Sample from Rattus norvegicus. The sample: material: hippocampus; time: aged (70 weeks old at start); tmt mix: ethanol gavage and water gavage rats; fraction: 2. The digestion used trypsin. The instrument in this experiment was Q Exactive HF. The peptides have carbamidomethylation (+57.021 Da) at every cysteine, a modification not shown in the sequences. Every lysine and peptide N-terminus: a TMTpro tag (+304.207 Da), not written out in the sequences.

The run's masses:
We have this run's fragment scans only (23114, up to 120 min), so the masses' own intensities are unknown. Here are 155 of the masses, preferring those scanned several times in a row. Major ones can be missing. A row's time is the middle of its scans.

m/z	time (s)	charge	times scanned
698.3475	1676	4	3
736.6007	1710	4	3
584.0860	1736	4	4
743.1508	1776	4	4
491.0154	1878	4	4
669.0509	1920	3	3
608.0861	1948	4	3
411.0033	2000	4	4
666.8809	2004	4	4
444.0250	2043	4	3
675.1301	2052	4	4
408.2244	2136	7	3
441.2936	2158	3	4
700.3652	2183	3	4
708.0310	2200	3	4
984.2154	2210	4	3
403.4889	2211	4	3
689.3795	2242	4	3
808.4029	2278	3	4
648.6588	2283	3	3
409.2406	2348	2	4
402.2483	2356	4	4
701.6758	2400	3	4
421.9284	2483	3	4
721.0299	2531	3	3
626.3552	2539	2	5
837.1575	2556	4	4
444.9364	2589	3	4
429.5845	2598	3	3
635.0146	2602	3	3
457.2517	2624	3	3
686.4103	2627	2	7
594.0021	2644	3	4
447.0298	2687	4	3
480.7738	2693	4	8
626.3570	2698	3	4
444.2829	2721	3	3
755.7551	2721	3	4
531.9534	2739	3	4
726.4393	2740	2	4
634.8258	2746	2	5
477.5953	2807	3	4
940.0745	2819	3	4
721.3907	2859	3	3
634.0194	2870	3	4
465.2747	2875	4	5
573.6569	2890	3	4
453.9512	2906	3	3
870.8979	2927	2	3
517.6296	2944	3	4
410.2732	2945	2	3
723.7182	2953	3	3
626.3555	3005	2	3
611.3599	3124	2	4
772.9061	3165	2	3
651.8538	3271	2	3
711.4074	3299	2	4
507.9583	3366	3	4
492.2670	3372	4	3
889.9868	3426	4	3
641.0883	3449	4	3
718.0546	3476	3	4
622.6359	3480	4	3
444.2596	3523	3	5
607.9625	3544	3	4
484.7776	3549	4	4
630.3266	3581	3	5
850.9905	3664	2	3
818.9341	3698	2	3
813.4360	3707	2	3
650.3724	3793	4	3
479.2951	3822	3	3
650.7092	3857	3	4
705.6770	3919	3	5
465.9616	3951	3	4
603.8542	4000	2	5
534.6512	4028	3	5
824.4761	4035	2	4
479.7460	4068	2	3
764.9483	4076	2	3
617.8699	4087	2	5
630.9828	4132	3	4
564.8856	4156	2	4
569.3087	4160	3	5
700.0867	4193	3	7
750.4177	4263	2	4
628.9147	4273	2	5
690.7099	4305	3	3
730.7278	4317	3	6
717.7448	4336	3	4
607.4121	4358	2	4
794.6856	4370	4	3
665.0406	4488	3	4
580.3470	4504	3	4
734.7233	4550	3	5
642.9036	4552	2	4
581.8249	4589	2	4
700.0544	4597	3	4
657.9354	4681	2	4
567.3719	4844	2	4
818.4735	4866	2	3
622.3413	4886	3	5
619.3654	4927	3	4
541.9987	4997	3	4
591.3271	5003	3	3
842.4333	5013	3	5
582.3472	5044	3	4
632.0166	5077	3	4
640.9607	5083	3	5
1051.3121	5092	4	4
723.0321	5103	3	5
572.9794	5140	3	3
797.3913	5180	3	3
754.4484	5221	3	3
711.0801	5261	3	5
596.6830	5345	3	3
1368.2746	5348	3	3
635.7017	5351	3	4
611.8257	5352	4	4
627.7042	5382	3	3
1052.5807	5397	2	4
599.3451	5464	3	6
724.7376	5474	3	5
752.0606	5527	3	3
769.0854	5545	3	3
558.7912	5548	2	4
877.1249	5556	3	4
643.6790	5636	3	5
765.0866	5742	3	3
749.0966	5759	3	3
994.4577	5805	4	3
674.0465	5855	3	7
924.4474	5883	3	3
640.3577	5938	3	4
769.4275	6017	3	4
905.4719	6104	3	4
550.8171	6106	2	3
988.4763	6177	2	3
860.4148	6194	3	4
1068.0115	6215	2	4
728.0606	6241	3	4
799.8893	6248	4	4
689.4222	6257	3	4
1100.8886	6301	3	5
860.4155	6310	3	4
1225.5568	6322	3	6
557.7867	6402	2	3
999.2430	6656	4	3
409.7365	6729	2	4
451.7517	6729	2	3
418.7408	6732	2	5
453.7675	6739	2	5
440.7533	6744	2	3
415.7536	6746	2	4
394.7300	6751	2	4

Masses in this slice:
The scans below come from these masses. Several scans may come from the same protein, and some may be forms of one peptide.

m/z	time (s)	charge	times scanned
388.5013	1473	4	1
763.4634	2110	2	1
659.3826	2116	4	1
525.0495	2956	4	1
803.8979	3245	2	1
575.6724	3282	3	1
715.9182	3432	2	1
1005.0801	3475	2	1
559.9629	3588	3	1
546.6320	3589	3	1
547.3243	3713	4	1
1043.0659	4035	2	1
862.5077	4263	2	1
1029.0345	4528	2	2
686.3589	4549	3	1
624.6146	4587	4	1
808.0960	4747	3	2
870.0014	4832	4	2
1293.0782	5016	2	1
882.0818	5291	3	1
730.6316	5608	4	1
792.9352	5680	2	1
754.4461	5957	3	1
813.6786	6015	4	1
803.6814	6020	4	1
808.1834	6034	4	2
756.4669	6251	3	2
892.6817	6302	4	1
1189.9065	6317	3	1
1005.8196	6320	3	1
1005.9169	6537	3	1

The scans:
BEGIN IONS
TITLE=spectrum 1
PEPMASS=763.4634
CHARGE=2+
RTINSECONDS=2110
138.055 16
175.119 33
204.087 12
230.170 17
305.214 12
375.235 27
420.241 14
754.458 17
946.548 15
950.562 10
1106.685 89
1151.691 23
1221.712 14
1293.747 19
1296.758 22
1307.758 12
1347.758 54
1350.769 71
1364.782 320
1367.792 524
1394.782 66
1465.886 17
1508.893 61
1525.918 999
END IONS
Identified fragments: 1525.918 = parent, 1106.685 = y7, 175.119 = y1, 375.235 = y3, 1151.691 = b5, 754.458 = parent-H2O^2+, 420.241 = b1, 305.214 = intact tag
Sequences that fit: {"DKAVESLR": "90%"}
From: Protein phosphatase 2 scaffold subunit A alpha (Ppp2r1a, A0ABK0M661)

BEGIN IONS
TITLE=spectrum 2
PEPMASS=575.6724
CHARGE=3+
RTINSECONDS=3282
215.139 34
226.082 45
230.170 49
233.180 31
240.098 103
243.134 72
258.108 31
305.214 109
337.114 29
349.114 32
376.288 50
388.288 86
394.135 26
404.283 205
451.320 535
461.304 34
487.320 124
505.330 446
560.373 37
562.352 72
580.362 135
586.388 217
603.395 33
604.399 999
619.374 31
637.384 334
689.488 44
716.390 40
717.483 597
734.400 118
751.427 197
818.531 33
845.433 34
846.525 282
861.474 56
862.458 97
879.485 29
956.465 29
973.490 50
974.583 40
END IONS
Identified fragments: 604.399 = b3, 717.483 = b4, 451.320 = y1, 505.330 = b2, 637.384 = y3, 846.525 = b5, 586.388 = b3-H2O, 404.283 = b1, 751.427 = y4, 580.362 = y2, 487.320 = b2-H2O, 734.400 = y4-NH3, 305.214 = intact tag, 240.098 = int(EQ-H2O), 862.458 = y5-NH3, 243.134 = int(LE), 562.352 = y2-H2O, 861.474 = y5-H2O, 376.288 = a1, 689.488 = a4, 974.583 = b6, 215.139 = int(LE-CO), 818.531 = a5, 619.374 = y3-H2O, 258.108 = int(EQ), 879.485 = y5
Sequences that fit: {"VTVLEQNGEK": "99%"}
From: Charged multivesicular body protein 7 (Chmp7, D4A7H9)

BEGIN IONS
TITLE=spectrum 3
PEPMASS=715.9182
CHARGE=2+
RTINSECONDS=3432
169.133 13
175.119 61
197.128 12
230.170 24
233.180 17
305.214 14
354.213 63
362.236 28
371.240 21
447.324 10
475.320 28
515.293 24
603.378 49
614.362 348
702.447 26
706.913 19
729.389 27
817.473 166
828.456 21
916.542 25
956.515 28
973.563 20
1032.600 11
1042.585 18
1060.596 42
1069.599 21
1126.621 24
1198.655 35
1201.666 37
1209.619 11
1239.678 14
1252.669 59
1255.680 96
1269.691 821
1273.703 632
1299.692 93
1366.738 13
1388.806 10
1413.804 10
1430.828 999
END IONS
Identified fragments: 1430.828 = parent, 614.362 = y6, 817.473 = b5, 354.213 = y3-NH3, 175.119 = y1, 603.378 = b3, 1060.596 = b8, 475.320 = b2, 956.515 = y9, 362.236 = b1, 729.389 = y7, 702.447 = b4, 916.542 = b6, 515.293 = y5, 828.456 = y8, 1069.599 = y10, 371.240 = y3, 973.563 = b7, 706.913 = parent-H2O^2+, 1042.585 = b8-H2O, 305.214 = intact tag, 1239.678 = b10-NH3, 1032.600 = a8, 447.324 = a2
Sequences that fit: {"GLQVDVGSPVR": "99%"}
From: Ubiquitin carboxyl-terminal hydrolase CYLD (Cyld, Q66H62)

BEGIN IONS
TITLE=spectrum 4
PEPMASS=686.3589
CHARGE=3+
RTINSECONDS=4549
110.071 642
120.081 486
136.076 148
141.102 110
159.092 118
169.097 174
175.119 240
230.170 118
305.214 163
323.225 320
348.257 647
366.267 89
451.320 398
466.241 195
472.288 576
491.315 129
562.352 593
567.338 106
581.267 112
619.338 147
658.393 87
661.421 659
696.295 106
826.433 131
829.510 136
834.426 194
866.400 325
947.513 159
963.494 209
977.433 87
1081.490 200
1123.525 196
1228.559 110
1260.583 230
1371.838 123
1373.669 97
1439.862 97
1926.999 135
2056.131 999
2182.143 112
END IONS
Identified fragments: 661.421 = b4, 562.352 = b3, 120.081 = imm(F), 866.400 = y8, 175.119 = y1, 1081.490 = y10, 466.241 = y4, 305.214 = intact tag, 136.076 = imm(Y), 829.510 = b6, 491.315 = b2, 581.267 = y5, 1228.559 = y11, 696.295 = y6, 977.433 = y9-NH3
Sequences that fit: {"SVAVPAFSQGLDDYGAR": "99%"}
From: BAR/IMD domain-containing adapter protein 2 (Baiap2, Q6GMN2)

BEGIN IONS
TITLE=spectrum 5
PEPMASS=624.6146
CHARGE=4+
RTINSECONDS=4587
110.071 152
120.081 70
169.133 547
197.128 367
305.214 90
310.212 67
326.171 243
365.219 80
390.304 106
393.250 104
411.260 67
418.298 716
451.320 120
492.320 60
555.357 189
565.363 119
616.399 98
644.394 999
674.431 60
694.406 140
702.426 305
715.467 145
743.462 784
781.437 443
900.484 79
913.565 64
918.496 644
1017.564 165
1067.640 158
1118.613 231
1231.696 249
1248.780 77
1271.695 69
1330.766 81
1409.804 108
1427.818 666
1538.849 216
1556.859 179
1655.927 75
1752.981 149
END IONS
Identified fragments: 644.394 = b3, 743.462 = b4, 418.298 = b1, 1427.818 = y10, 918.496 = y5, 169.133 = int(VP-CO), 781.437 = y4, 197.128 = int(VP), 1231.696 = y8, 326.171 = int(PEV), 1118.613 = y7, 1538.849 = y11-H2O, 1556.859 = y11, 1017.564 = y6, 110.071 = imm(H), 1752.981 = y13, 715.467 = a4, 694.406 = y3, 451.320 = y1, 565.363 = y2, 1409.804 = y10-H2O, 390.304 = a1, 616.399 = a3, 305.214 = intact tag, 1330.766 = y9, 900.484 = y5-H2O, 1655.927 = y12, 310.212 = int(PVL), 411.260 = int(PVLT)
Sequences that fit: {"LPEVPVEPVLTVHSENK": "99%"}
From: Pinin (Pnn, D3ZAY8)

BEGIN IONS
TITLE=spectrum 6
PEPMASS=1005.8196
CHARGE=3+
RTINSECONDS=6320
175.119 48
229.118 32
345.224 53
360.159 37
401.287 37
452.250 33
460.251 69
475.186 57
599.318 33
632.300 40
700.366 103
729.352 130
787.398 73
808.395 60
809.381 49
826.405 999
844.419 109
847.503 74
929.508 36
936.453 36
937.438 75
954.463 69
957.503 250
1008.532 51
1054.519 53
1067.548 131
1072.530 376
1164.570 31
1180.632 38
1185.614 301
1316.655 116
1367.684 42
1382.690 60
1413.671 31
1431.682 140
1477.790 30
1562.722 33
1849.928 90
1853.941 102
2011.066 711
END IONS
Identified fragments: 826.405 = y8, 1072.530 = b7, 1185.614 = b8, 957.503 = b6, 1431.682 = b10, 1067.548 = y10, 729.352 = y7, 1316.655 = b9, 844.419 = b5, 700.366 = b3, 937.438 = y9-NH3, 787.398 = b4, 954.463 = y9, 460.251 = y4, 1382.690 = y13, 808.395 = y8-H2O, 475.186 = int(DLMD), 345.224 = y3, 1054.519 = b7-H2O, 1008.532 = b7-CH4SO, 809.381 = y8-NH3, 175.119 = y1, 1367.684 = b10-CH4SO, 632.300 = y6, 1180.632 = y11, 360.159 = int(DLM), 936.453 = y9-H2O, 929.508 = a6, 1562.722 = b11, 452.250 = b1, 599.318 = b2, 229.118 = int(ID), 1413.671 = b10-H2O
Sequences that fit: {"M(+15.99)FTSGIDLMDMASDILQPPGDDVAR": "99%"}
From: Delta(3,5)-Delta(2,4)-dienoyl-CoA isomerase, mitochondrial (Ech1, Q62651)
Likely co-fragmented peptide: NDEVSSLDAFLDLIR, charge 2, m/z 1006.04; its peaks: 401.287 = y3, 847.503 = y7, 1164.570 = b8, 1477.790 = y13

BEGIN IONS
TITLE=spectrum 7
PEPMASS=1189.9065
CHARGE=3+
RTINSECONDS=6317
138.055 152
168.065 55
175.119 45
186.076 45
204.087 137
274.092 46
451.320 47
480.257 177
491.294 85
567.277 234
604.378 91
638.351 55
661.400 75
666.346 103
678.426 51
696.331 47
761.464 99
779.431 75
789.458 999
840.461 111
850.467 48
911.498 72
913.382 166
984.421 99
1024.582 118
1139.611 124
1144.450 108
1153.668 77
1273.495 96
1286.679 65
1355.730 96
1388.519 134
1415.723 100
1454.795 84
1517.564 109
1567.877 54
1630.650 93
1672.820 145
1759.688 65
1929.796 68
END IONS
Identified fragments: 789.458 = b4, 567.277 = int(PPGLSD), 480.257 = y4, 913.382 = y8, 1388.519 = y12, 1517.564 = y13, 1144.450 = y10, 984.421 = y9, 761.464 = a4, 1355.730 = b10, 1273.495 = y11, 1630.650 = y14, 604.378 = b2, 491.294 = b1, 1454.795 = b11, 1153.668 = b8, 661.400 = b3, 1929.796 = y17, 1759.688 = y15, 1567.877 = b12, 696.331 = y6, 175.119 = y1
Sequences that fit: {"WIGQPPGLSDVLAGLELEDECAGCTDGTFR": "99%"}
From: Ubiquitin carboxyl-terminal hydrolase CYLD (Cyld, Q66H62)

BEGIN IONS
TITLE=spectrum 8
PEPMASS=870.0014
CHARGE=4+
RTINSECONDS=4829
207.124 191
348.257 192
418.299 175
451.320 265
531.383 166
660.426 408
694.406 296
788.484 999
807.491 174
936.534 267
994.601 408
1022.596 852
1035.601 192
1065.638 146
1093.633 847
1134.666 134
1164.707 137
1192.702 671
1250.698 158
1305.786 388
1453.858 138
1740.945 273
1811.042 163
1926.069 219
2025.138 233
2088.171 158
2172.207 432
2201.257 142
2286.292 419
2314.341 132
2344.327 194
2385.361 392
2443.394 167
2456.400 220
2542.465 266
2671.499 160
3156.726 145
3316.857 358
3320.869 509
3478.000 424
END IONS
Identified fragments: 788.484 = b4, 1022.596 = b6, 1093.633 = b7, 1192.702 = b8, 2172.207 = y13, 660.426 = b3, 994.601 = a6, 1305.786 = b9, 694.406 = y3, 936.534 = y5, 451.320 = y1, 2025.138 = y12, 1926.069 = y11, 1035.601 = y6, 418.299 = b1, 807.491 = y4, 531.383 = b2, 1811.042 = y10, 2671.499 = y18-H2O, 1065.638 = a7, 1164.707 = a8, 1134.666 = y7
Sequences that fit: {"ILEQPHAVLFVDEKDVVEINEK": "99%"}
From: Ubiquitin carboxyl-terminal hydrolase CYLD (Cyld, Q66H62)

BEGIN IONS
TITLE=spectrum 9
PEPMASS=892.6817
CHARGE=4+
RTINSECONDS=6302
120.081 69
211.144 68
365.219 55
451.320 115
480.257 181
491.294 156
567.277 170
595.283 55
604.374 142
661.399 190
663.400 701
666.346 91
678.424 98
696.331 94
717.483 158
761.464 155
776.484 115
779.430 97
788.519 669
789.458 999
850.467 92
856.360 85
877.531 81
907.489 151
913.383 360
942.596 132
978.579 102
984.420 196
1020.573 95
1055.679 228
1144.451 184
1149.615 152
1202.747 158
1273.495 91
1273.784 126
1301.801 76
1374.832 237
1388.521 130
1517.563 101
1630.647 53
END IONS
The same neutral mass as scan 7, in a different charge state and at about the same time. The peaks in common include scan 7's y6, y8, y9, y10, y11, y12, y13 and y14.
Identified fragments: 789.458 = b4, 913.383 = y8, 984.420 = y9, 661.399 = b3, 1144.451 = y10, 480.257 = y4, 567.277 = int(PPGLSD), 491.294 = b1, 761.464 = a4, 604.374 = b2, 1388.521 = y12, 1517.563 = y13, 696.331 = y6, 1273.495 = y11, 856.360 = y7, 120.081 = imm(F), 595.283 = y5, 365.219 = int(PPGL), 1630.647 = y14
Sequences that fit: {"WIGQPPGLSDVLAGLELEDECAGCTDGTFR": "99%"}
From: Ubiquitin carboxyl-terminal hydrolase CYLD (Cyld, Q66H62)
Likely co-fragmented peptide: VVTIAPGLFATPLLTTLPDK, charge 3, m/z 892.55; its peaks: 451.320 = y1, 663.400 = y3, 717.483 = b4, 776.484 = y4, 788.519 = b5, 877.531 = y5, 942.596 = b7, 978.579 = y6, 1055.679 = b8, 1202.747 = b9, 1273.784 = b10, 1301.801 = y9, 1374.832 = b11

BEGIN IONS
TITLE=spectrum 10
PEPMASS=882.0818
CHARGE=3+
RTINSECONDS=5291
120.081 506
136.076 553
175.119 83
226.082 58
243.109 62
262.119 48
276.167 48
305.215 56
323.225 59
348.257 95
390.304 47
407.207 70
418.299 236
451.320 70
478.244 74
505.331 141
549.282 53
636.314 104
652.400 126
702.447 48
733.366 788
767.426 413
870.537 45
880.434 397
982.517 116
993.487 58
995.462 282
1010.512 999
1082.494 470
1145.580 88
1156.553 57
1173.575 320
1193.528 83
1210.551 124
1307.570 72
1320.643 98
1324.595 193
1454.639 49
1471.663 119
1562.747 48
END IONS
Identified fragments: 1010.512 = b6, 733.366 = y7, 136.076 = imm(Y), 120.081 = imm(F), 1082.494 = y10, 767.426 = b4, 880.434 = y8, 1173.575 = b7, 995.462 = y9, 418.299 = b1, 1324.595 = y12, 505.331 = b2, 652.400 = b3, 1210.551 = y11, 1471.663 = y13, 982.517 = a6, 636.314 = y6, 1320.643 = b8, 1145.580 = a7, 175.119 = y1, 1193.528 = y11-NH3, 478.244 = y4, 1307.570 = y12-NH3, 407.207 = y3, 243.109 = int(NQ), 993.487 = b6-NH3, 1156.553 = b7-NH3, 305.215 = intact tag, 549.282 = y5, 1454.639 = y13-NH3, 1562.747 = b10, 262.119 = int(FN), 276.167 = y2, 390.304 = a1
Sequences that fit: {"ISFDNEYFNQSDFPSAAMTR": "99%"}
From: Kinesin-like protein KIF1B (Kif1b, O88658)

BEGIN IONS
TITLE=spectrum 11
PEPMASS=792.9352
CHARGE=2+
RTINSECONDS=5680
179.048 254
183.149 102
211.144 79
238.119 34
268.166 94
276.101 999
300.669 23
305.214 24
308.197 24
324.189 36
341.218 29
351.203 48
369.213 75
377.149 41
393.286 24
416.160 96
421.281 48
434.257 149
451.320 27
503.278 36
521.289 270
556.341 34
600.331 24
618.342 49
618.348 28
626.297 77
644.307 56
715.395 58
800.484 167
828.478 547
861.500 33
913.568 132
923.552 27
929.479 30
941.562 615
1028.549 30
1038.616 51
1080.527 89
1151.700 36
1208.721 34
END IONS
Identified fragments: 276.101 = y2, 941.562 = b6, 828.478 = b5, 521.289 = b2, 179.048 = y1, 800.484 = a5, 434.257 = b1, 913.568 = a6, 183.149 = int(PL-CO), 416.160 = y4-H2O, 268.166 = int(PLG), 211.144 = int(PL), 626.297 = y6-H2O, 369.213 = int(PLGT), 715.395 = b4, 644.307 = y6, 1038.616 = b7, 618.342 = b3, 421.281 = int(PPLL), 377.149 = y3, 1151.700 = b8, 503.278 = b2-H2O, 1208.721 = b9, 923.552 = b6-H2O, 600.331 = b3-H2O, 305.214 = intact tag, 308.197 = int(PPL)
Sequences that fit: {"ESPPLLPLGTPC": "99%"}
From: G-protein coupled receptor 37-like 1 (Gpr37l1, Q9QYC5)

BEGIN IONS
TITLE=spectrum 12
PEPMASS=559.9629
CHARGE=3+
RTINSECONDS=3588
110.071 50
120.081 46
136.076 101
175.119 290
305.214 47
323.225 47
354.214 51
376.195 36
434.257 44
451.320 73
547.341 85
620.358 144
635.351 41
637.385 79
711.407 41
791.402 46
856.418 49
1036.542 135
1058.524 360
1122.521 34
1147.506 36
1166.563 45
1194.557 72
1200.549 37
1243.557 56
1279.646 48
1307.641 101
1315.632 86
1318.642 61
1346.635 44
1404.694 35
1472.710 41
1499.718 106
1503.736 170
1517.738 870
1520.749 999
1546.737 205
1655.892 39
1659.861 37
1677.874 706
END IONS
Identified fragments: 1677.874 = parent, 175.119 = y1, 1036.542 = y9, 136.076 = imm(Y), 1307.641 = b9, 1194.557 = b8, 1243.557 = y11-NH3, 354.214 = y3-NH3, 1279.646 = a9, 305.214 = intact tag, 1166.563 = a8, 1404.694 = b10
Sequences that fit: {"LSDSYSNTLPVR with a sodium ion in place of a proton (+21.982 Da) (unlocalised)": "40%"}
From: BAR/IMD domain-containing adapter protein 2 (Baiap2, Q6GMN2), if the peptide is right

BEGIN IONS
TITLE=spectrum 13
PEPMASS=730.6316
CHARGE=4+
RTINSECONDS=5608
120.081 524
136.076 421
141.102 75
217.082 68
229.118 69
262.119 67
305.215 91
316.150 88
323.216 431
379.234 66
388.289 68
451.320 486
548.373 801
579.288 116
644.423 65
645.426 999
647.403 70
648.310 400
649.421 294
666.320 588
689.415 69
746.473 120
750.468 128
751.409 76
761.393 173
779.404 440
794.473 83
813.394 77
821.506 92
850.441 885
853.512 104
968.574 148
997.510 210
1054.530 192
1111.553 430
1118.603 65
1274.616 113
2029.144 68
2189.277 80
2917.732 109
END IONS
Identified fragments: 645.426 = y3, 850.441 = b5, 548.373 = y2, 666.320 = b3, 120.081 = imm(F), 451.320 = y1, 779.404 = b4, 323.216 = y3^2+, 1111.553 = b8, 136.076 = imm(Y), 648.310 = b3-H2O, 997.510 = b6, 1054.530 = b7, 761.393 = b4-H2O, 746.473 = y4, 579.288 = b2, 1274.616 = b9, 305.215 = intact tag, 316.150 = int(SEV), 751.409 = a4, 229.118 = int(EV), 217.082 = int(SE), 262.119 = int(FGG), 1118.603 = y7
Sequences that fit: {"CNSLAFGGYLSEVVEENTPPK": "99%"}
From: Ubiquitin carboxyl-terminal hydrolase CYLD (Cyld, Q66H62)

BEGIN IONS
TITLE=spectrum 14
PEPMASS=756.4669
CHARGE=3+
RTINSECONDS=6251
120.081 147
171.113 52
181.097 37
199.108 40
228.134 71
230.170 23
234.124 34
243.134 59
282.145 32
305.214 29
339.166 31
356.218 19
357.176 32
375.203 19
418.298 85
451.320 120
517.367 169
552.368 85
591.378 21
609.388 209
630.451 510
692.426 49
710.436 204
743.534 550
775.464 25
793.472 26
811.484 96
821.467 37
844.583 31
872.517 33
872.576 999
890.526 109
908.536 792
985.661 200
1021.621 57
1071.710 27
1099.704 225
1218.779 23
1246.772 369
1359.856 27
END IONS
Identified fragments: 872.576 = b5, 908.536 = y6, 743.534 = b4, 630.451 = b3, 1246.772 = b8, 1099.704 = b7, 609.388 = y3, 710.436 = y4, 985.661 = b6, 517.367 = b2, 120.081 = imm(F), 451.320 = y1, 890.526 = y6-H2O, 811.484 = y5, 552.368 = y2, 418.298 = b1, 228.134 = int(LN), 243.134 = int(LE), 1021.621 = y7, 171.113 = int(PT-CO), 692.426 = y4-H2O, 199.108 = int(PT), 181.097 = int(PT-H2O), 357.176 = int(ELN), 844.583 = a5, 339.166 = int(ELN-H2O), 305.214 = intact tag, 1071.710 = a7, 1359.856 = b9, 793.472 = y5-H2O, 1218.779 = a8, 591.378 = y3-H2O, 356.218 = int(LLE), 375.203 = int(LNF)
Sequences that fit: {"LVLLELNFLPTTGTK": "99%"}
From: 26S proteasome non-ATPase regulatory subunit 8 (Psmd8, F1LMQ3)

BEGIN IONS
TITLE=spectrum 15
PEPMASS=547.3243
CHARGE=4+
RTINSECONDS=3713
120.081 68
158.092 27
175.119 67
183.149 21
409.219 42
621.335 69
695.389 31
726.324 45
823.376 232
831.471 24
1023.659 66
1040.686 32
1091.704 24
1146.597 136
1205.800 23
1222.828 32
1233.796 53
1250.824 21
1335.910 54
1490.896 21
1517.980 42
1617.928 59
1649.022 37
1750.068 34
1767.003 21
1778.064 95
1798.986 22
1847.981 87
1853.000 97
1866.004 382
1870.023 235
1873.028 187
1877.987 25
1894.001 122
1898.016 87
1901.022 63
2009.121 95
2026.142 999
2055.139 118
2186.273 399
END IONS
Identified fragments: 2186.273 = parent, 823.376 = y7, 1146.597 = y10, 1778.064 = b10, 120.081 = imm(F), 175.119 = y1, 1023.659 = b3-NH3, 1233.796 = b5-NH3, 726.324 = y6, 409.219 = y3, 1517.980 = b8, 1649.022 = b9, 1750.068 = a10, 1040.686 = b3, 1222.828 = a5, 158.092 = y1-NH3, 1250.824 = b5
Sequences that fit: {"FKRPIIPGMEFSR": "99%"}
From: Sphingosine 1-phosphate receptor 1 (S1pr1, P48303)

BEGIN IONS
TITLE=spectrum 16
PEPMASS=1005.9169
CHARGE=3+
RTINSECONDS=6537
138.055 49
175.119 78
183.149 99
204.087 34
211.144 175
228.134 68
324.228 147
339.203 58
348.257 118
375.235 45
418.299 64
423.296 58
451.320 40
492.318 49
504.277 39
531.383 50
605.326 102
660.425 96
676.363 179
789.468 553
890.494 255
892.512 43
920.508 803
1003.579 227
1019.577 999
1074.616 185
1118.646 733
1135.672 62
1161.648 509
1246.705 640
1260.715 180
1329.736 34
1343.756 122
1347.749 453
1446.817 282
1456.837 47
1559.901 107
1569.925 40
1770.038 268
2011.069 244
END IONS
Identified fragments: 1019.577 = b6, 920.508 = b5, 1118.646 = b7, 1246.705 = b8, 789.468 = b4, 1161.648 = y11, 1347.749 = y13, 1446.817 = y14, 1770.038 = y17, 890.494 = y8, 1003.579 = y9, 1074.616 = y10, 1260.715 = y12, 676.363 = y6, 211.144 = int(PL), 324.228 = int(PLL), 1343.756 = b9, 1559.901 = y15, 605.326 = y5, 183.149 = int(PL-CO), 660.425 = b3, 175.119 = y1, 228.134 = int(VQ), 418.299 = b1, 339.203 = int(QPL), 423.296 = int(PLLV), 531.383 = b2, 1456.837 = b10, 375.235 = y3, 892.512 = a5, 1569.925 = b11, 504.277 = y4, 1329.736 = y13-H2O
Sequences that fit: {"ILEEMVVQPLLVSVSALTLATETVR": "99%"}
From: T-complex protein 1 subunit delta (Cct4, Q7TPB1)

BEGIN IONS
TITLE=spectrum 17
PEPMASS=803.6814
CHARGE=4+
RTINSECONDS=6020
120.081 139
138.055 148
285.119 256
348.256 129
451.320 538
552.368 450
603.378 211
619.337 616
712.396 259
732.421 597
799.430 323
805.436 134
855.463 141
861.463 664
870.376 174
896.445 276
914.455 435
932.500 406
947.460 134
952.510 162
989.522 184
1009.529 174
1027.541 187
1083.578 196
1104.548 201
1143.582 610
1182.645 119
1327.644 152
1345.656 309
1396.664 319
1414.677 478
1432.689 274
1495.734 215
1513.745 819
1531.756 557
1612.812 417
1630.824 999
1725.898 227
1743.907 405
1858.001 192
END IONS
Identified fragments: 1630.824 = b14, 1513.745 = b13-H2O, 861.463 = b5, 619.337 = b3, 732.421 = b4, 1531.756 = b13, 451.320 = y1, 1414.677 = b12-H2O, 552.368 = y2, 914.455 = y5, 1612.812 = b14-H2O, 932.500 = b6, 1743.907 = b15, 799.430 = y4, 1345.656 = b11, 896.445 = y5-H2O, 1432.689 = b12, 712.396 = y3, 1725.898 = b15-H2O, 1104.548 = b8, 1027.541 = y6, 989.522 = b7, 1009.529 = y6-H2O, 1327.644 = b11-H2O, 348.256 = a1
Sequences that fit: {"AQDIEAGDGTT(-18.01)SVVIIAGSLLDSCTK": "40%", "AQDIEAGDGT(-18.01)TSVVIIAGSLLDSCTK": "40%"}
From: T-complex protein 1 subunit delta (Cct4, Q7TPB1)

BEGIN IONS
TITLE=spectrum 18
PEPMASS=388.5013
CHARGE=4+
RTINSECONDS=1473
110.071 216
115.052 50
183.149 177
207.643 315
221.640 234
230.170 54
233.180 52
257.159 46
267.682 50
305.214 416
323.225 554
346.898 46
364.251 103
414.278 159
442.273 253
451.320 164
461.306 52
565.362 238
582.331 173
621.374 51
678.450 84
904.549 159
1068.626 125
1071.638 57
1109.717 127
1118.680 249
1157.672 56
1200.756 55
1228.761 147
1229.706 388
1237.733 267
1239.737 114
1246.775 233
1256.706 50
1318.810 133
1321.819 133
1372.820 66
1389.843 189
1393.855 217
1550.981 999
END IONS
Identified fragments: nothing assigned
Sequences that fit: no peptide assigned

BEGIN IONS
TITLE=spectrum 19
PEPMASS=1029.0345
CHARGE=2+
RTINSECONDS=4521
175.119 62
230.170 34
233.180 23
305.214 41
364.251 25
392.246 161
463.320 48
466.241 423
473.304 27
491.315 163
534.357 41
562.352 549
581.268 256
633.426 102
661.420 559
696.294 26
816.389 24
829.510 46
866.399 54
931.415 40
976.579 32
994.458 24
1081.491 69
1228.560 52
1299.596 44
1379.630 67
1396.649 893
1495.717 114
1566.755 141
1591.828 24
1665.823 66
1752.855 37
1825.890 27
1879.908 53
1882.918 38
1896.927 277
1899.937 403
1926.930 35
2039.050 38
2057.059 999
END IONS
Same neutral mass as scan 4, at another charge and at about the same time. Recurring here: that scan's b6, y1, y4, y5, y6, y8, y10 and y11.
Identified fragments: 2057.059 = parent, 1396.649 = y13, 661.420 = b4, 562.352 = b3, 466.241 = y4, 581.268 = y5, 491.315 = b2, 392.246 = b1, 1566.755 = y15, 1495.717 = y14, 633.426 = a4, 1081.491 = y10, 1379.630 = y13-NH3, 1665.823 = y16, 175.119 = y1, 866.399 = y8, 1228.560 = y11, 463.320 = a2, 829.510 = b6, 1299.596 = y12, 534.357 = a3, 305.214 = intact tag, 976.579 = b7, 473.304 = b2-H2O, 696.294 = y6, 364.251 = a1, 994.458 = y9, 1591.828 = b13
Sequences that fit: {"SVAVPAFSQGLDDYGAR": "99%"}
From: BAR/IMD domain-containing adapter protein 2 (Baiap2, Q6GMN2)

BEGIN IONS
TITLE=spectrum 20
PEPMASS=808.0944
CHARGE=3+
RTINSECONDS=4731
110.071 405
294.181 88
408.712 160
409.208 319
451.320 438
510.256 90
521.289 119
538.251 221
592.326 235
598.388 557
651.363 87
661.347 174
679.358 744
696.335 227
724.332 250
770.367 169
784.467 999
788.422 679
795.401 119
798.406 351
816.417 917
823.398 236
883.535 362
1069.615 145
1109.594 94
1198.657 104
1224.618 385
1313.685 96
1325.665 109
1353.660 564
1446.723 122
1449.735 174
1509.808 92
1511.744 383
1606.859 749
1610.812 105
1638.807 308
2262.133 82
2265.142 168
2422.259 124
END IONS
Identified fragments: 784.467 = y3, 816.417 = b5, 1606.859 = y10, 679.358 = b4, 788.422 = a5, 1353.660 = b10, 598.388 = y2, 451.320 = y1, 110.071 = imm(H), 1224.618 = b9, 883.535 = y4, 798.406 = b5-H2O, 409.208 = int(PPVD), 1638.807 = b12, 724.332 = int(PPVDEW), 592.326 = b3, 538.251 = int(PPVDE), 661.347 = b4-H2O, 770.367 = b11^2+, 408.712 = b5^2+, 1069.615 = y5, 2422.259 = parent, 521.289 = b2, 1325.665 = a10, 1610.812 = a12, 1198.657 = y6, 1313.685 = y7, 1109.594 = b8, 1509.808 = y9, 294.181 = int(PPV), 651.363 = a4
Sequences that fit: {"SEASHPPVDEWVWFK": "99%"}
From: Basigin (Bsg, P26453)

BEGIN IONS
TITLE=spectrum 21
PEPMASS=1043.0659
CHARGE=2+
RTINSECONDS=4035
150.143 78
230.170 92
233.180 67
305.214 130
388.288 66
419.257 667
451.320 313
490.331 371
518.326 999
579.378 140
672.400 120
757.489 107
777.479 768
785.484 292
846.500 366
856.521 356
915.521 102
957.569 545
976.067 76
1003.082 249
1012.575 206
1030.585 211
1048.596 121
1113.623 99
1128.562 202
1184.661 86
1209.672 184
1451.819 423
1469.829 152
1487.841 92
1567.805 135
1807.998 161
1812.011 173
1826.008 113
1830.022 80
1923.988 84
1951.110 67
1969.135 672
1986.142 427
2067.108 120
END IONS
Identified fragments: 518.326 = b2, 777.479 = y4, 419.257 = b1, 957.569 = b7, 490.331 = a2, 846.500 = y5-H3PO4, 856.521 = b6, 451.320 = y1, 785.484 = b5, 1030.585 = y7-H3PO4, 1128.562 = y7, 1469.829 = y12-H3PO4, 579.378 = y2, 1567.805 = y12, 305.214 = intact tag, 672.400 = b4, 757.489 = a5
Sequences that fit: {"NVPGLATPSS(+79.97)PTQK": "95%"}
From: Protein phosphatase 6, regulatory subunit 2 (Ppp6r2, A0A0G2JV49)

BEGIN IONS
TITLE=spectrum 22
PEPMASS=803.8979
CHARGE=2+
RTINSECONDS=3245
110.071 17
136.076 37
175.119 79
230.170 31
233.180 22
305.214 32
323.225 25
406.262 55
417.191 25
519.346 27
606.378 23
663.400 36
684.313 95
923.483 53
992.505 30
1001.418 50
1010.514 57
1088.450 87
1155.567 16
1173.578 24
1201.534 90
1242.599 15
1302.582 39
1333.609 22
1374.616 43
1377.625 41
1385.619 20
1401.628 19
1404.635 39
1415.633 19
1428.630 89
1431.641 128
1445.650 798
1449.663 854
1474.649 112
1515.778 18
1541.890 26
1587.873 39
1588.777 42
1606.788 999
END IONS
Identified fragments: 1606.788 = parent, 684.313 = y5, 1201.534 = y10, 1088.450 = y9, 175.119 = y1, 1010.514 = b7, 406.262 = b1, 923.483 = b6, 1001.418 = y8, 136.076 = imm(Y), 663.400 = b4, 305.214 = intact tag, 992.505 = b7-H2O, 519.346 = b2, 417.191 = y3-NH3, 1173.578 = b8, 606.378 = b3, 1333.609 = b9, 1155.567 = b8-H2O
Sequences that fit: {"TLSGMESYCVR": "99%"}
From: T-complex protein 1 subunit delta (Cct4, Q7TPB1)

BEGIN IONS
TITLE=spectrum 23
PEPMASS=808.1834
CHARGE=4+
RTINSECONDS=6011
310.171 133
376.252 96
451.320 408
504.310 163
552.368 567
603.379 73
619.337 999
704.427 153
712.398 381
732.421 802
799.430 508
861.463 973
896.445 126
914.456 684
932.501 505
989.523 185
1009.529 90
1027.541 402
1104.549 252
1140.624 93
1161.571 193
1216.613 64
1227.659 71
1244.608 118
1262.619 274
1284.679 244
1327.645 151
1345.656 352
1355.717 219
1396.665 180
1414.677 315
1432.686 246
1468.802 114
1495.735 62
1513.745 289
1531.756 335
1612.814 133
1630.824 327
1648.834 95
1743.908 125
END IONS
Identified fragments: 619.337 = b3, 861.463 = b5, 732.421 = b4, 914.456 = y5, 552.368 = y2, 799.430 = y4, 932.501 = b6, 451.320 = y1, 1027.541 = y6, 712.398 = y3, 1345.656 = b11-H2O, 1531.756 = b13-H2O, 1630.824 = b14-H2O, 1262.619 = b10, 1104.549 = b8, 1432.686 = b12-H2O, 1284.679 = y9, 1355.717 = y10, 1161.571 = b9, 989.523 = b7, 504.310 = b2, 704.427 = a4, 896.445 = y5-H2O, 1743.908 = b15-H2O, 1244.608 = b10-H2O, 1468.802 = y11, 376.252 = b1, 1648.834 = b14, 1140.624 = y7, 1009.529 = y6-H2O, 1227.659 = y8
Sequences that fit: {"AQDIEAGDGTTSVVIIAGSLLDSCTK": "99%"}
From: T-complex protein 1 subunit delta (Cct4, Q7TPB1)

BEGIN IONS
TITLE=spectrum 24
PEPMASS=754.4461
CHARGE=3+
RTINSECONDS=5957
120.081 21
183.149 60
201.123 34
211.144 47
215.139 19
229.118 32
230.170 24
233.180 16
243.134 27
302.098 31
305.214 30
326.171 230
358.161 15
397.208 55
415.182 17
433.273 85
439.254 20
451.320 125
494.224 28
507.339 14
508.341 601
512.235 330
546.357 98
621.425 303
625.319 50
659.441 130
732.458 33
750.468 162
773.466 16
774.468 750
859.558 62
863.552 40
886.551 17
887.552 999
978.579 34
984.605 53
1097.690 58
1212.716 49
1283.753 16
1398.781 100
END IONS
Identified fragments: 887.552 = b5, 774.468 = b4, 508.341 = y2, 512.235 = int(PLDAD), 621.425 = y3, 326.171 = int(DLP), 750.468 = y4, 659.441 = b3, 451.320 = y1, 1398.781 = b10, 546.357 = b2, 433.273 = b1, 859.558 = a5, 183.149 = int(LP-CO), 1097.690 = b7, 397.208 = int(PLDA), 984.605 = b6, 625.319 = int(PLDADL), 1212.716 = b8, 211.144 = int(LP), 863.552 = y5, 978.579 = y6, 201.123 = int(LD-CO), 732.458 = y4-H2O, 229.118 = int(LD), 302.098 = int(DAD), 305.214 = intact tag, 243.134 = int(LE), 439.254 = int(LDLP), 215.139 = int(LE-CO), 415.182 = int(LDAD), 1283.753 = b9, 358.161 = int(DLE)
Sequences that fit: {"QLLDLPLDADLEIGK": "99%"}
From: Centromere/kinetochore protein zw10 homolog (Zw10, Q4V8C2)

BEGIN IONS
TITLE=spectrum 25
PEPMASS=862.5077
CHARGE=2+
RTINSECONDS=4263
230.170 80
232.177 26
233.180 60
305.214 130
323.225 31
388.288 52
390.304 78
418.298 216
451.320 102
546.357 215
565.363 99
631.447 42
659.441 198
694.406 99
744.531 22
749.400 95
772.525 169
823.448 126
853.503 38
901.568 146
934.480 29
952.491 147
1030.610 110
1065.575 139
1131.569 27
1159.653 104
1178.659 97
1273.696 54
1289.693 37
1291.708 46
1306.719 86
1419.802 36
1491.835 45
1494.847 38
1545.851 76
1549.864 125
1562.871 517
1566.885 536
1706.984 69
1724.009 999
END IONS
Identified fragments: 1724.009 = parent, 418.298 = b1, 546.357 = b2, 659.441 = b3, 772.525 = b4, 952.491 = y5, 901.568 = b5, 1065.575 = y6, 305.214 = intact tag, 823.448 = y4, 1030.610 = b6, 1159.653 = b7, 451.320 = y1, 565.363 = y2, 694.406 = y3, 1178.659 = y7, 1306.719 = y8, 390.304 = a1, 1273.696 = b8, 631.447 = a3, 853.503 = parent-H2O^2+, 1289.693 = y8-NH3, 934.480 = y5-H2O, 744.531 = a4
Sequences that fit: {"LQLLEEENK": "99%"}
From: Mitochondrial fission factor (Mff, Q4KM98)

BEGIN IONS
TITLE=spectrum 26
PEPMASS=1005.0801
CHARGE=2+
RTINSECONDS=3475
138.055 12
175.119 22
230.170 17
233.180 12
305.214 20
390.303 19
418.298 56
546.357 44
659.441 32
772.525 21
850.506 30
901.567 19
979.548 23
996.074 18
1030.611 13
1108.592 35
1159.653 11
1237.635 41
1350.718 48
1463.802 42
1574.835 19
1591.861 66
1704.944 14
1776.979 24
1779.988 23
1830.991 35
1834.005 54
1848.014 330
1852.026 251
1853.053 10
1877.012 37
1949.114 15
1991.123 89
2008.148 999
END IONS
Relative to scan 25, the neutral mass is about 285.14 Da heavier. The peaks in common include that scan's b1, b2, b3, b4, b5, b6 and b7. Moved by the same mass: scan 25's y2 to 850.506 (y4 here), y3 to 979.548 (y5 here), y4 to 1108.592 (y6 here), y5 to 1237.635 (y7 here), y6 to 1350.718 (y8 here).
Identified fragments: 1591.861 = y10, 418.298 = b1, 1350.718 = y8, 546.357 = b2, 1463.802 = y9, 1237.635 = y7, 1108.592 = y6, 659.441 = b3, 850.506 = y4, 979.548 = y5, 175.119 = y1, 772.525 = b4, 305.214 = intact tag, 1574.835 = y10-NH3, 901.567 = b5, 390.303 = a1, 996.074 = parent-H2O^2+, 1030.611 = b6, 1159.653 = b7
Sequences that fit: {"LQLLEEENKER": "99%"}
From: Mitochondrial fission factor (Mff, Q4KM98)

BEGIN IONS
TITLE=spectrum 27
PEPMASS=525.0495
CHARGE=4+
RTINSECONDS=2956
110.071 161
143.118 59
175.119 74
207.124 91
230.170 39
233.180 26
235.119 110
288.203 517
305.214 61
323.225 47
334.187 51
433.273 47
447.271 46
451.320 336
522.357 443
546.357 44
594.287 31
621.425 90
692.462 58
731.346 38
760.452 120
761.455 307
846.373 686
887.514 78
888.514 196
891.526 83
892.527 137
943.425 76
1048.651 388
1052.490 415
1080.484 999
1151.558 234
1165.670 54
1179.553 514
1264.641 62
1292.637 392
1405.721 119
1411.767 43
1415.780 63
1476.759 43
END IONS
Identified fragments: 1080.484 = b6, 846.373 = b4, 1179.553 = b7, 522.357 = y2, 1052.490 = a6, 1292.637 = b8, 451.320 = y1, 1151.558 = a7, 110.071 = imm(H), 1405.721 = b9, 235.119 = int(PH), 207.124 = int(PH-CO), 621.425 = y3, 943.425 = b5, 1264.641 = a8, 305.214 = intact tag, 692.462 = y4, 334.187 = int(PHV), 447.271 = int(PHVL), 1476.759 = b10, 731.346 = b3, 594.287 = b2
Sequences that fit: {"CEHDPHVLLAVAK": "99%"}
From: Pre-mRNA-processing factor 6 (Prpf6, A1A5S1)

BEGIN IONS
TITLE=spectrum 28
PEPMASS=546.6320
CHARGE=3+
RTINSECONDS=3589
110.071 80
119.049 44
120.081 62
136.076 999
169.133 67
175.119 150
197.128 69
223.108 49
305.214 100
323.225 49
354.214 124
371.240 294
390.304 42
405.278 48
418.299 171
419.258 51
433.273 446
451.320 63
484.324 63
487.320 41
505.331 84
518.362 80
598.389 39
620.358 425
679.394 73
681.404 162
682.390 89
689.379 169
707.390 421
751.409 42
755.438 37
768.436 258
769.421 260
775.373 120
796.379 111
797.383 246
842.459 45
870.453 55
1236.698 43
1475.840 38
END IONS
Identified fragments: 136.076 = imm(Y), 620.358 = b3, 707.390 = b4, 371.240 = y3, 768.436 = y7, 418.299 = b1, 689.379 = b4-H2O, 681.404 = y6, 175.119 = y1, 354.214 = y3-NH3, 305.214 = intact tag, 505.331 = b2, 679.394 = a4, 197.128 = int(T(-18.01)L), 169.133 = int(T(-18.01)L-CO), 484.324 = y4, 870.453 = b5, 842.459 = a5, 390.304 = a1, 751.409 = y7-NH3, 487.320 = b2-H2O
Sequences that fit: {"LSDSYSNT(-18.01)LPVR": "55%", "LSDSYS(-18.01)NTLPVR": "35%"}
From: BAR/IMD domain-containing adapter protein 2 (Baiap2, Q6GMN2)

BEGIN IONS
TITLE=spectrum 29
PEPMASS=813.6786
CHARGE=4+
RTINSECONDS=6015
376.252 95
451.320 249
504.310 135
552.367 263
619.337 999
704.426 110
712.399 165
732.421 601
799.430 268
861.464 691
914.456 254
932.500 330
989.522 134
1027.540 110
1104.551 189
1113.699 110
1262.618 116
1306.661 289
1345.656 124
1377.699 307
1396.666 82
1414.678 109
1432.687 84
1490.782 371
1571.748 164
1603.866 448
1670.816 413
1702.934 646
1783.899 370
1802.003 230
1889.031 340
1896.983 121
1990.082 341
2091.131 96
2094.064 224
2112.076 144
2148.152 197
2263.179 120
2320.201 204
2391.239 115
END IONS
Identified fragments: nothing assigned
Sequences that fit: no confident match

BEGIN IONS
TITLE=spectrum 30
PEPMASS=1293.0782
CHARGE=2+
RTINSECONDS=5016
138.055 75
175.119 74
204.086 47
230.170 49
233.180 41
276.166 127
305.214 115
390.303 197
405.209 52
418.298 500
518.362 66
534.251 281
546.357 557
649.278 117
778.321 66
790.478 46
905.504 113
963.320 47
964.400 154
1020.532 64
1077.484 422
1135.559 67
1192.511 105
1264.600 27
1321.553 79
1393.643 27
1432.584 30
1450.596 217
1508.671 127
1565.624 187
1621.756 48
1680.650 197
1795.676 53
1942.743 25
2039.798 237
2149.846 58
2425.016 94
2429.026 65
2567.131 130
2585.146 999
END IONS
Identified fragments: 2585.146 = parent, 546.357 = b2, 418.298 = b1, 1077.484 = y8, 534.251 = y4, 2039.798 = y16, 1450.596 = y11, 390.303 = a1, 1680.650 = y13, 1565.624 = y12, 964.400 = y7, 1508.671 = b10, 276.166 = y2, 649.278 = y5, 305.214 = intact tag, 905.504 = b5, 1192.511 = y9, 1321.553 = y10, 175.119 = y1, 1135.559 = b7, 778.321 = y6, 518.362 = a2, 1020.532 = b6, 2149.846 = y17-H2O, 1795.676 = y14, 405.209 = y3, 1621.756 = b11, 790.478 = b4, 1432.584 = y11-H2O, 1393.643 = b9, 1264.600 = b8, 1942.743 = y15
Sequences that fit: {"IQPFDDDEEDIWEDEETR": "99%"}
From: Protein phosphatase 6, regulatory subunit 2 (Ppp6r2, A0A0G2JV49)

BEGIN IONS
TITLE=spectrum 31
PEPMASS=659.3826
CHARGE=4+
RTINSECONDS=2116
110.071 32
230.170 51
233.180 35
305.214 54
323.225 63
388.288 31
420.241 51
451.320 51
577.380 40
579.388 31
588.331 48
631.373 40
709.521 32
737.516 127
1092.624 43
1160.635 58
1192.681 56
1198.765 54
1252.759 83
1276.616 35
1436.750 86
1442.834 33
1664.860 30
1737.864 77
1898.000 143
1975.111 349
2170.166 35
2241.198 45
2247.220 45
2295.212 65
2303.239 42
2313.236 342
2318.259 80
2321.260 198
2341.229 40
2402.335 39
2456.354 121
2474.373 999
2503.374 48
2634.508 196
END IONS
Identified fragments: 2634.508 = parent, 1898.000 = y11, 737.516 = b1, 1436.750 = b7, 1192.681 = b5, 1198.765 = y5, 305.214 = intact tag, 451.320 = y1, 588.331 = b5-NH3^2+, 1442.834 = y7, 709.521 = a1, 1664.860 = b9
Sequences that fit: {"KPENDEDVESKK": "90%"}
From: Zinc transporter ZIP6 (Slc39a6, Q4V887)

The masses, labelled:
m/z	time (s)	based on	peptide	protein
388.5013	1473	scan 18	unlabelled	-
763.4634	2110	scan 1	DKAVESLR	Ppp2r1a
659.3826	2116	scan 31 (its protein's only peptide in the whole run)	KPENDEDVESKK	Slc39a6 (rests on one peptide)
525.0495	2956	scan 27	CEHDPHVLLAVAK	Prpf6
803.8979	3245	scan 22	TLSGMESYCVR	Cct4
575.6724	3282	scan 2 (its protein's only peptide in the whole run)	VTVLEQNGEK	Chmp7 (rests on one peptide)
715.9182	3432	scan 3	GLQVDVGSPVR	Cyld
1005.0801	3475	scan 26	LQLLEEENKER	Mff
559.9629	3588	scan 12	LSDSYSNTLPVR with a sodium ion in place of a proton (+21.982 Da); the site is not settled (only a guess)	Baiap2, if the peptide is right
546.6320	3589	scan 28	LSDSYSNT(-18.01)LPVR (site uncertain)	Baiap2
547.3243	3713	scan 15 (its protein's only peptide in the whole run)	FKRPIIPGMEFSR	S1pr1 (rests on one peptide)
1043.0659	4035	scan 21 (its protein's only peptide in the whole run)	NVPGLATPSS(+79.97)PTQK	Ppp6r2 (rests on one peptide)
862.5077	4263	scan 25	LQLLEEENK	Mff
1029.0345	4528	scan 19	SVAVPAFSQGLDDYGAR	Baiap2
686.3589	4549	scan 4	SVAVPAFSQGLDDYGAR	Baiap2
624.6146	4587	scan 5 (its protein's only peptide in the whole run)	LPEVPVEPVLTVHSENK	Pnn (rests on one peptide)
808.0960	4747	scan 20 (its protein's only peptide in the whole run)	SEASHPPVDEWVWFK	Bsg (rests on one peptide)
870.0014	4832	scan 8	ILEQPHAVLFVDEKDVVEINEK	Cyld
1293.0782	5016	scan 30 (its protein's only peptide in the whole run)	IQPFDDDEEDIWEDEETR	Ppp6r2 (rests on one peptide)
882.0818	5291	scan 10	ISFDNEYFNQSDFPSAAMTR	Kif1b
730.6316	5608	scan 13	CNSLAFGGYLSEVVEENTPPK	Cyld
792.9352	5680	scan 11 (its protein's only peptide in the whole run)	ESPPLLPLGTPC	Gpr37l1 (rests on one peptide)
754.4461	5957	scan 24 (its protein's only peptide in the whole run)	QLLDLPLDADLEIGK	Zw10 (rests on one peptide)
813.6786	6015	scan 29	unlabelled	-
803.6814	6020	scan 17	AQDIEAGDGTT(-18.01)SVVIIAGSLLDSCTK (site uncertain)	Cct4
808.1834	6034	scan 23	AQDIEAGDGTTSVVIIAGSLLDSCTK	Cct4
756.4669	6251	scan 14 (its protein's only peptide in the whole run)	LVLLELNFLPTTGTK	Psmd8 (rests on one peptide)
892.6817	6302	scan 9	WIGQPPGLSDVLAGLELEDECAGCTDGTFR	Cyld
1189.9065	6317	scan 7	WIGQPPGLSDVLAGLELEDECAGCTDGTFR	Cyld
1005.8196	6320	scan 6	M(+15.99)FTSGIDLMDMASDILQPPGDDVAR	Ech1
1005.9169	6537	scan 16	ILEEMVVQPLLVSVSALTLATETVR	Cct4

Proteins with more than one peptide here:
- Scans 3, 7, 8, 9 and 13: 4 peptides of Ubiquitin carboxyl-terminal hydrolase CYLD (Cyld, Q66H62). These scans cover residues 74-95, 122-132, 487-516 and 555-575 of its 953 residues.
- Scans 4, 19 and 28: 2 peptides of BAR/IMD domain-containing adapter protein 2 (Baiap2, Q6GMN2). These scans cover residues 334-345 and 493-509 of its 535 residues. Scan 12 may belong here too.
- Scans 16, 17, 22 and 23: 3 peptides of T-complex protein 1 subunit delta (Cct4, Q7TPB1). These scans cover residues 97-122, 442-452 and 503-527 of its 539 residues.
- Scans 21 and 30: 2 peptides of Protein phosphatase 6, regulatory subunit 2 (Ppp6r2, A0A0G2JV49). These scans cover residues 629-646 and 687-700 of its 949 residues.
- Scans 25 and 26: 2 peptides of Mitochondrial fission factor (Mff, Q4KM98). These scans cover residues 183-193 of its 218 residues.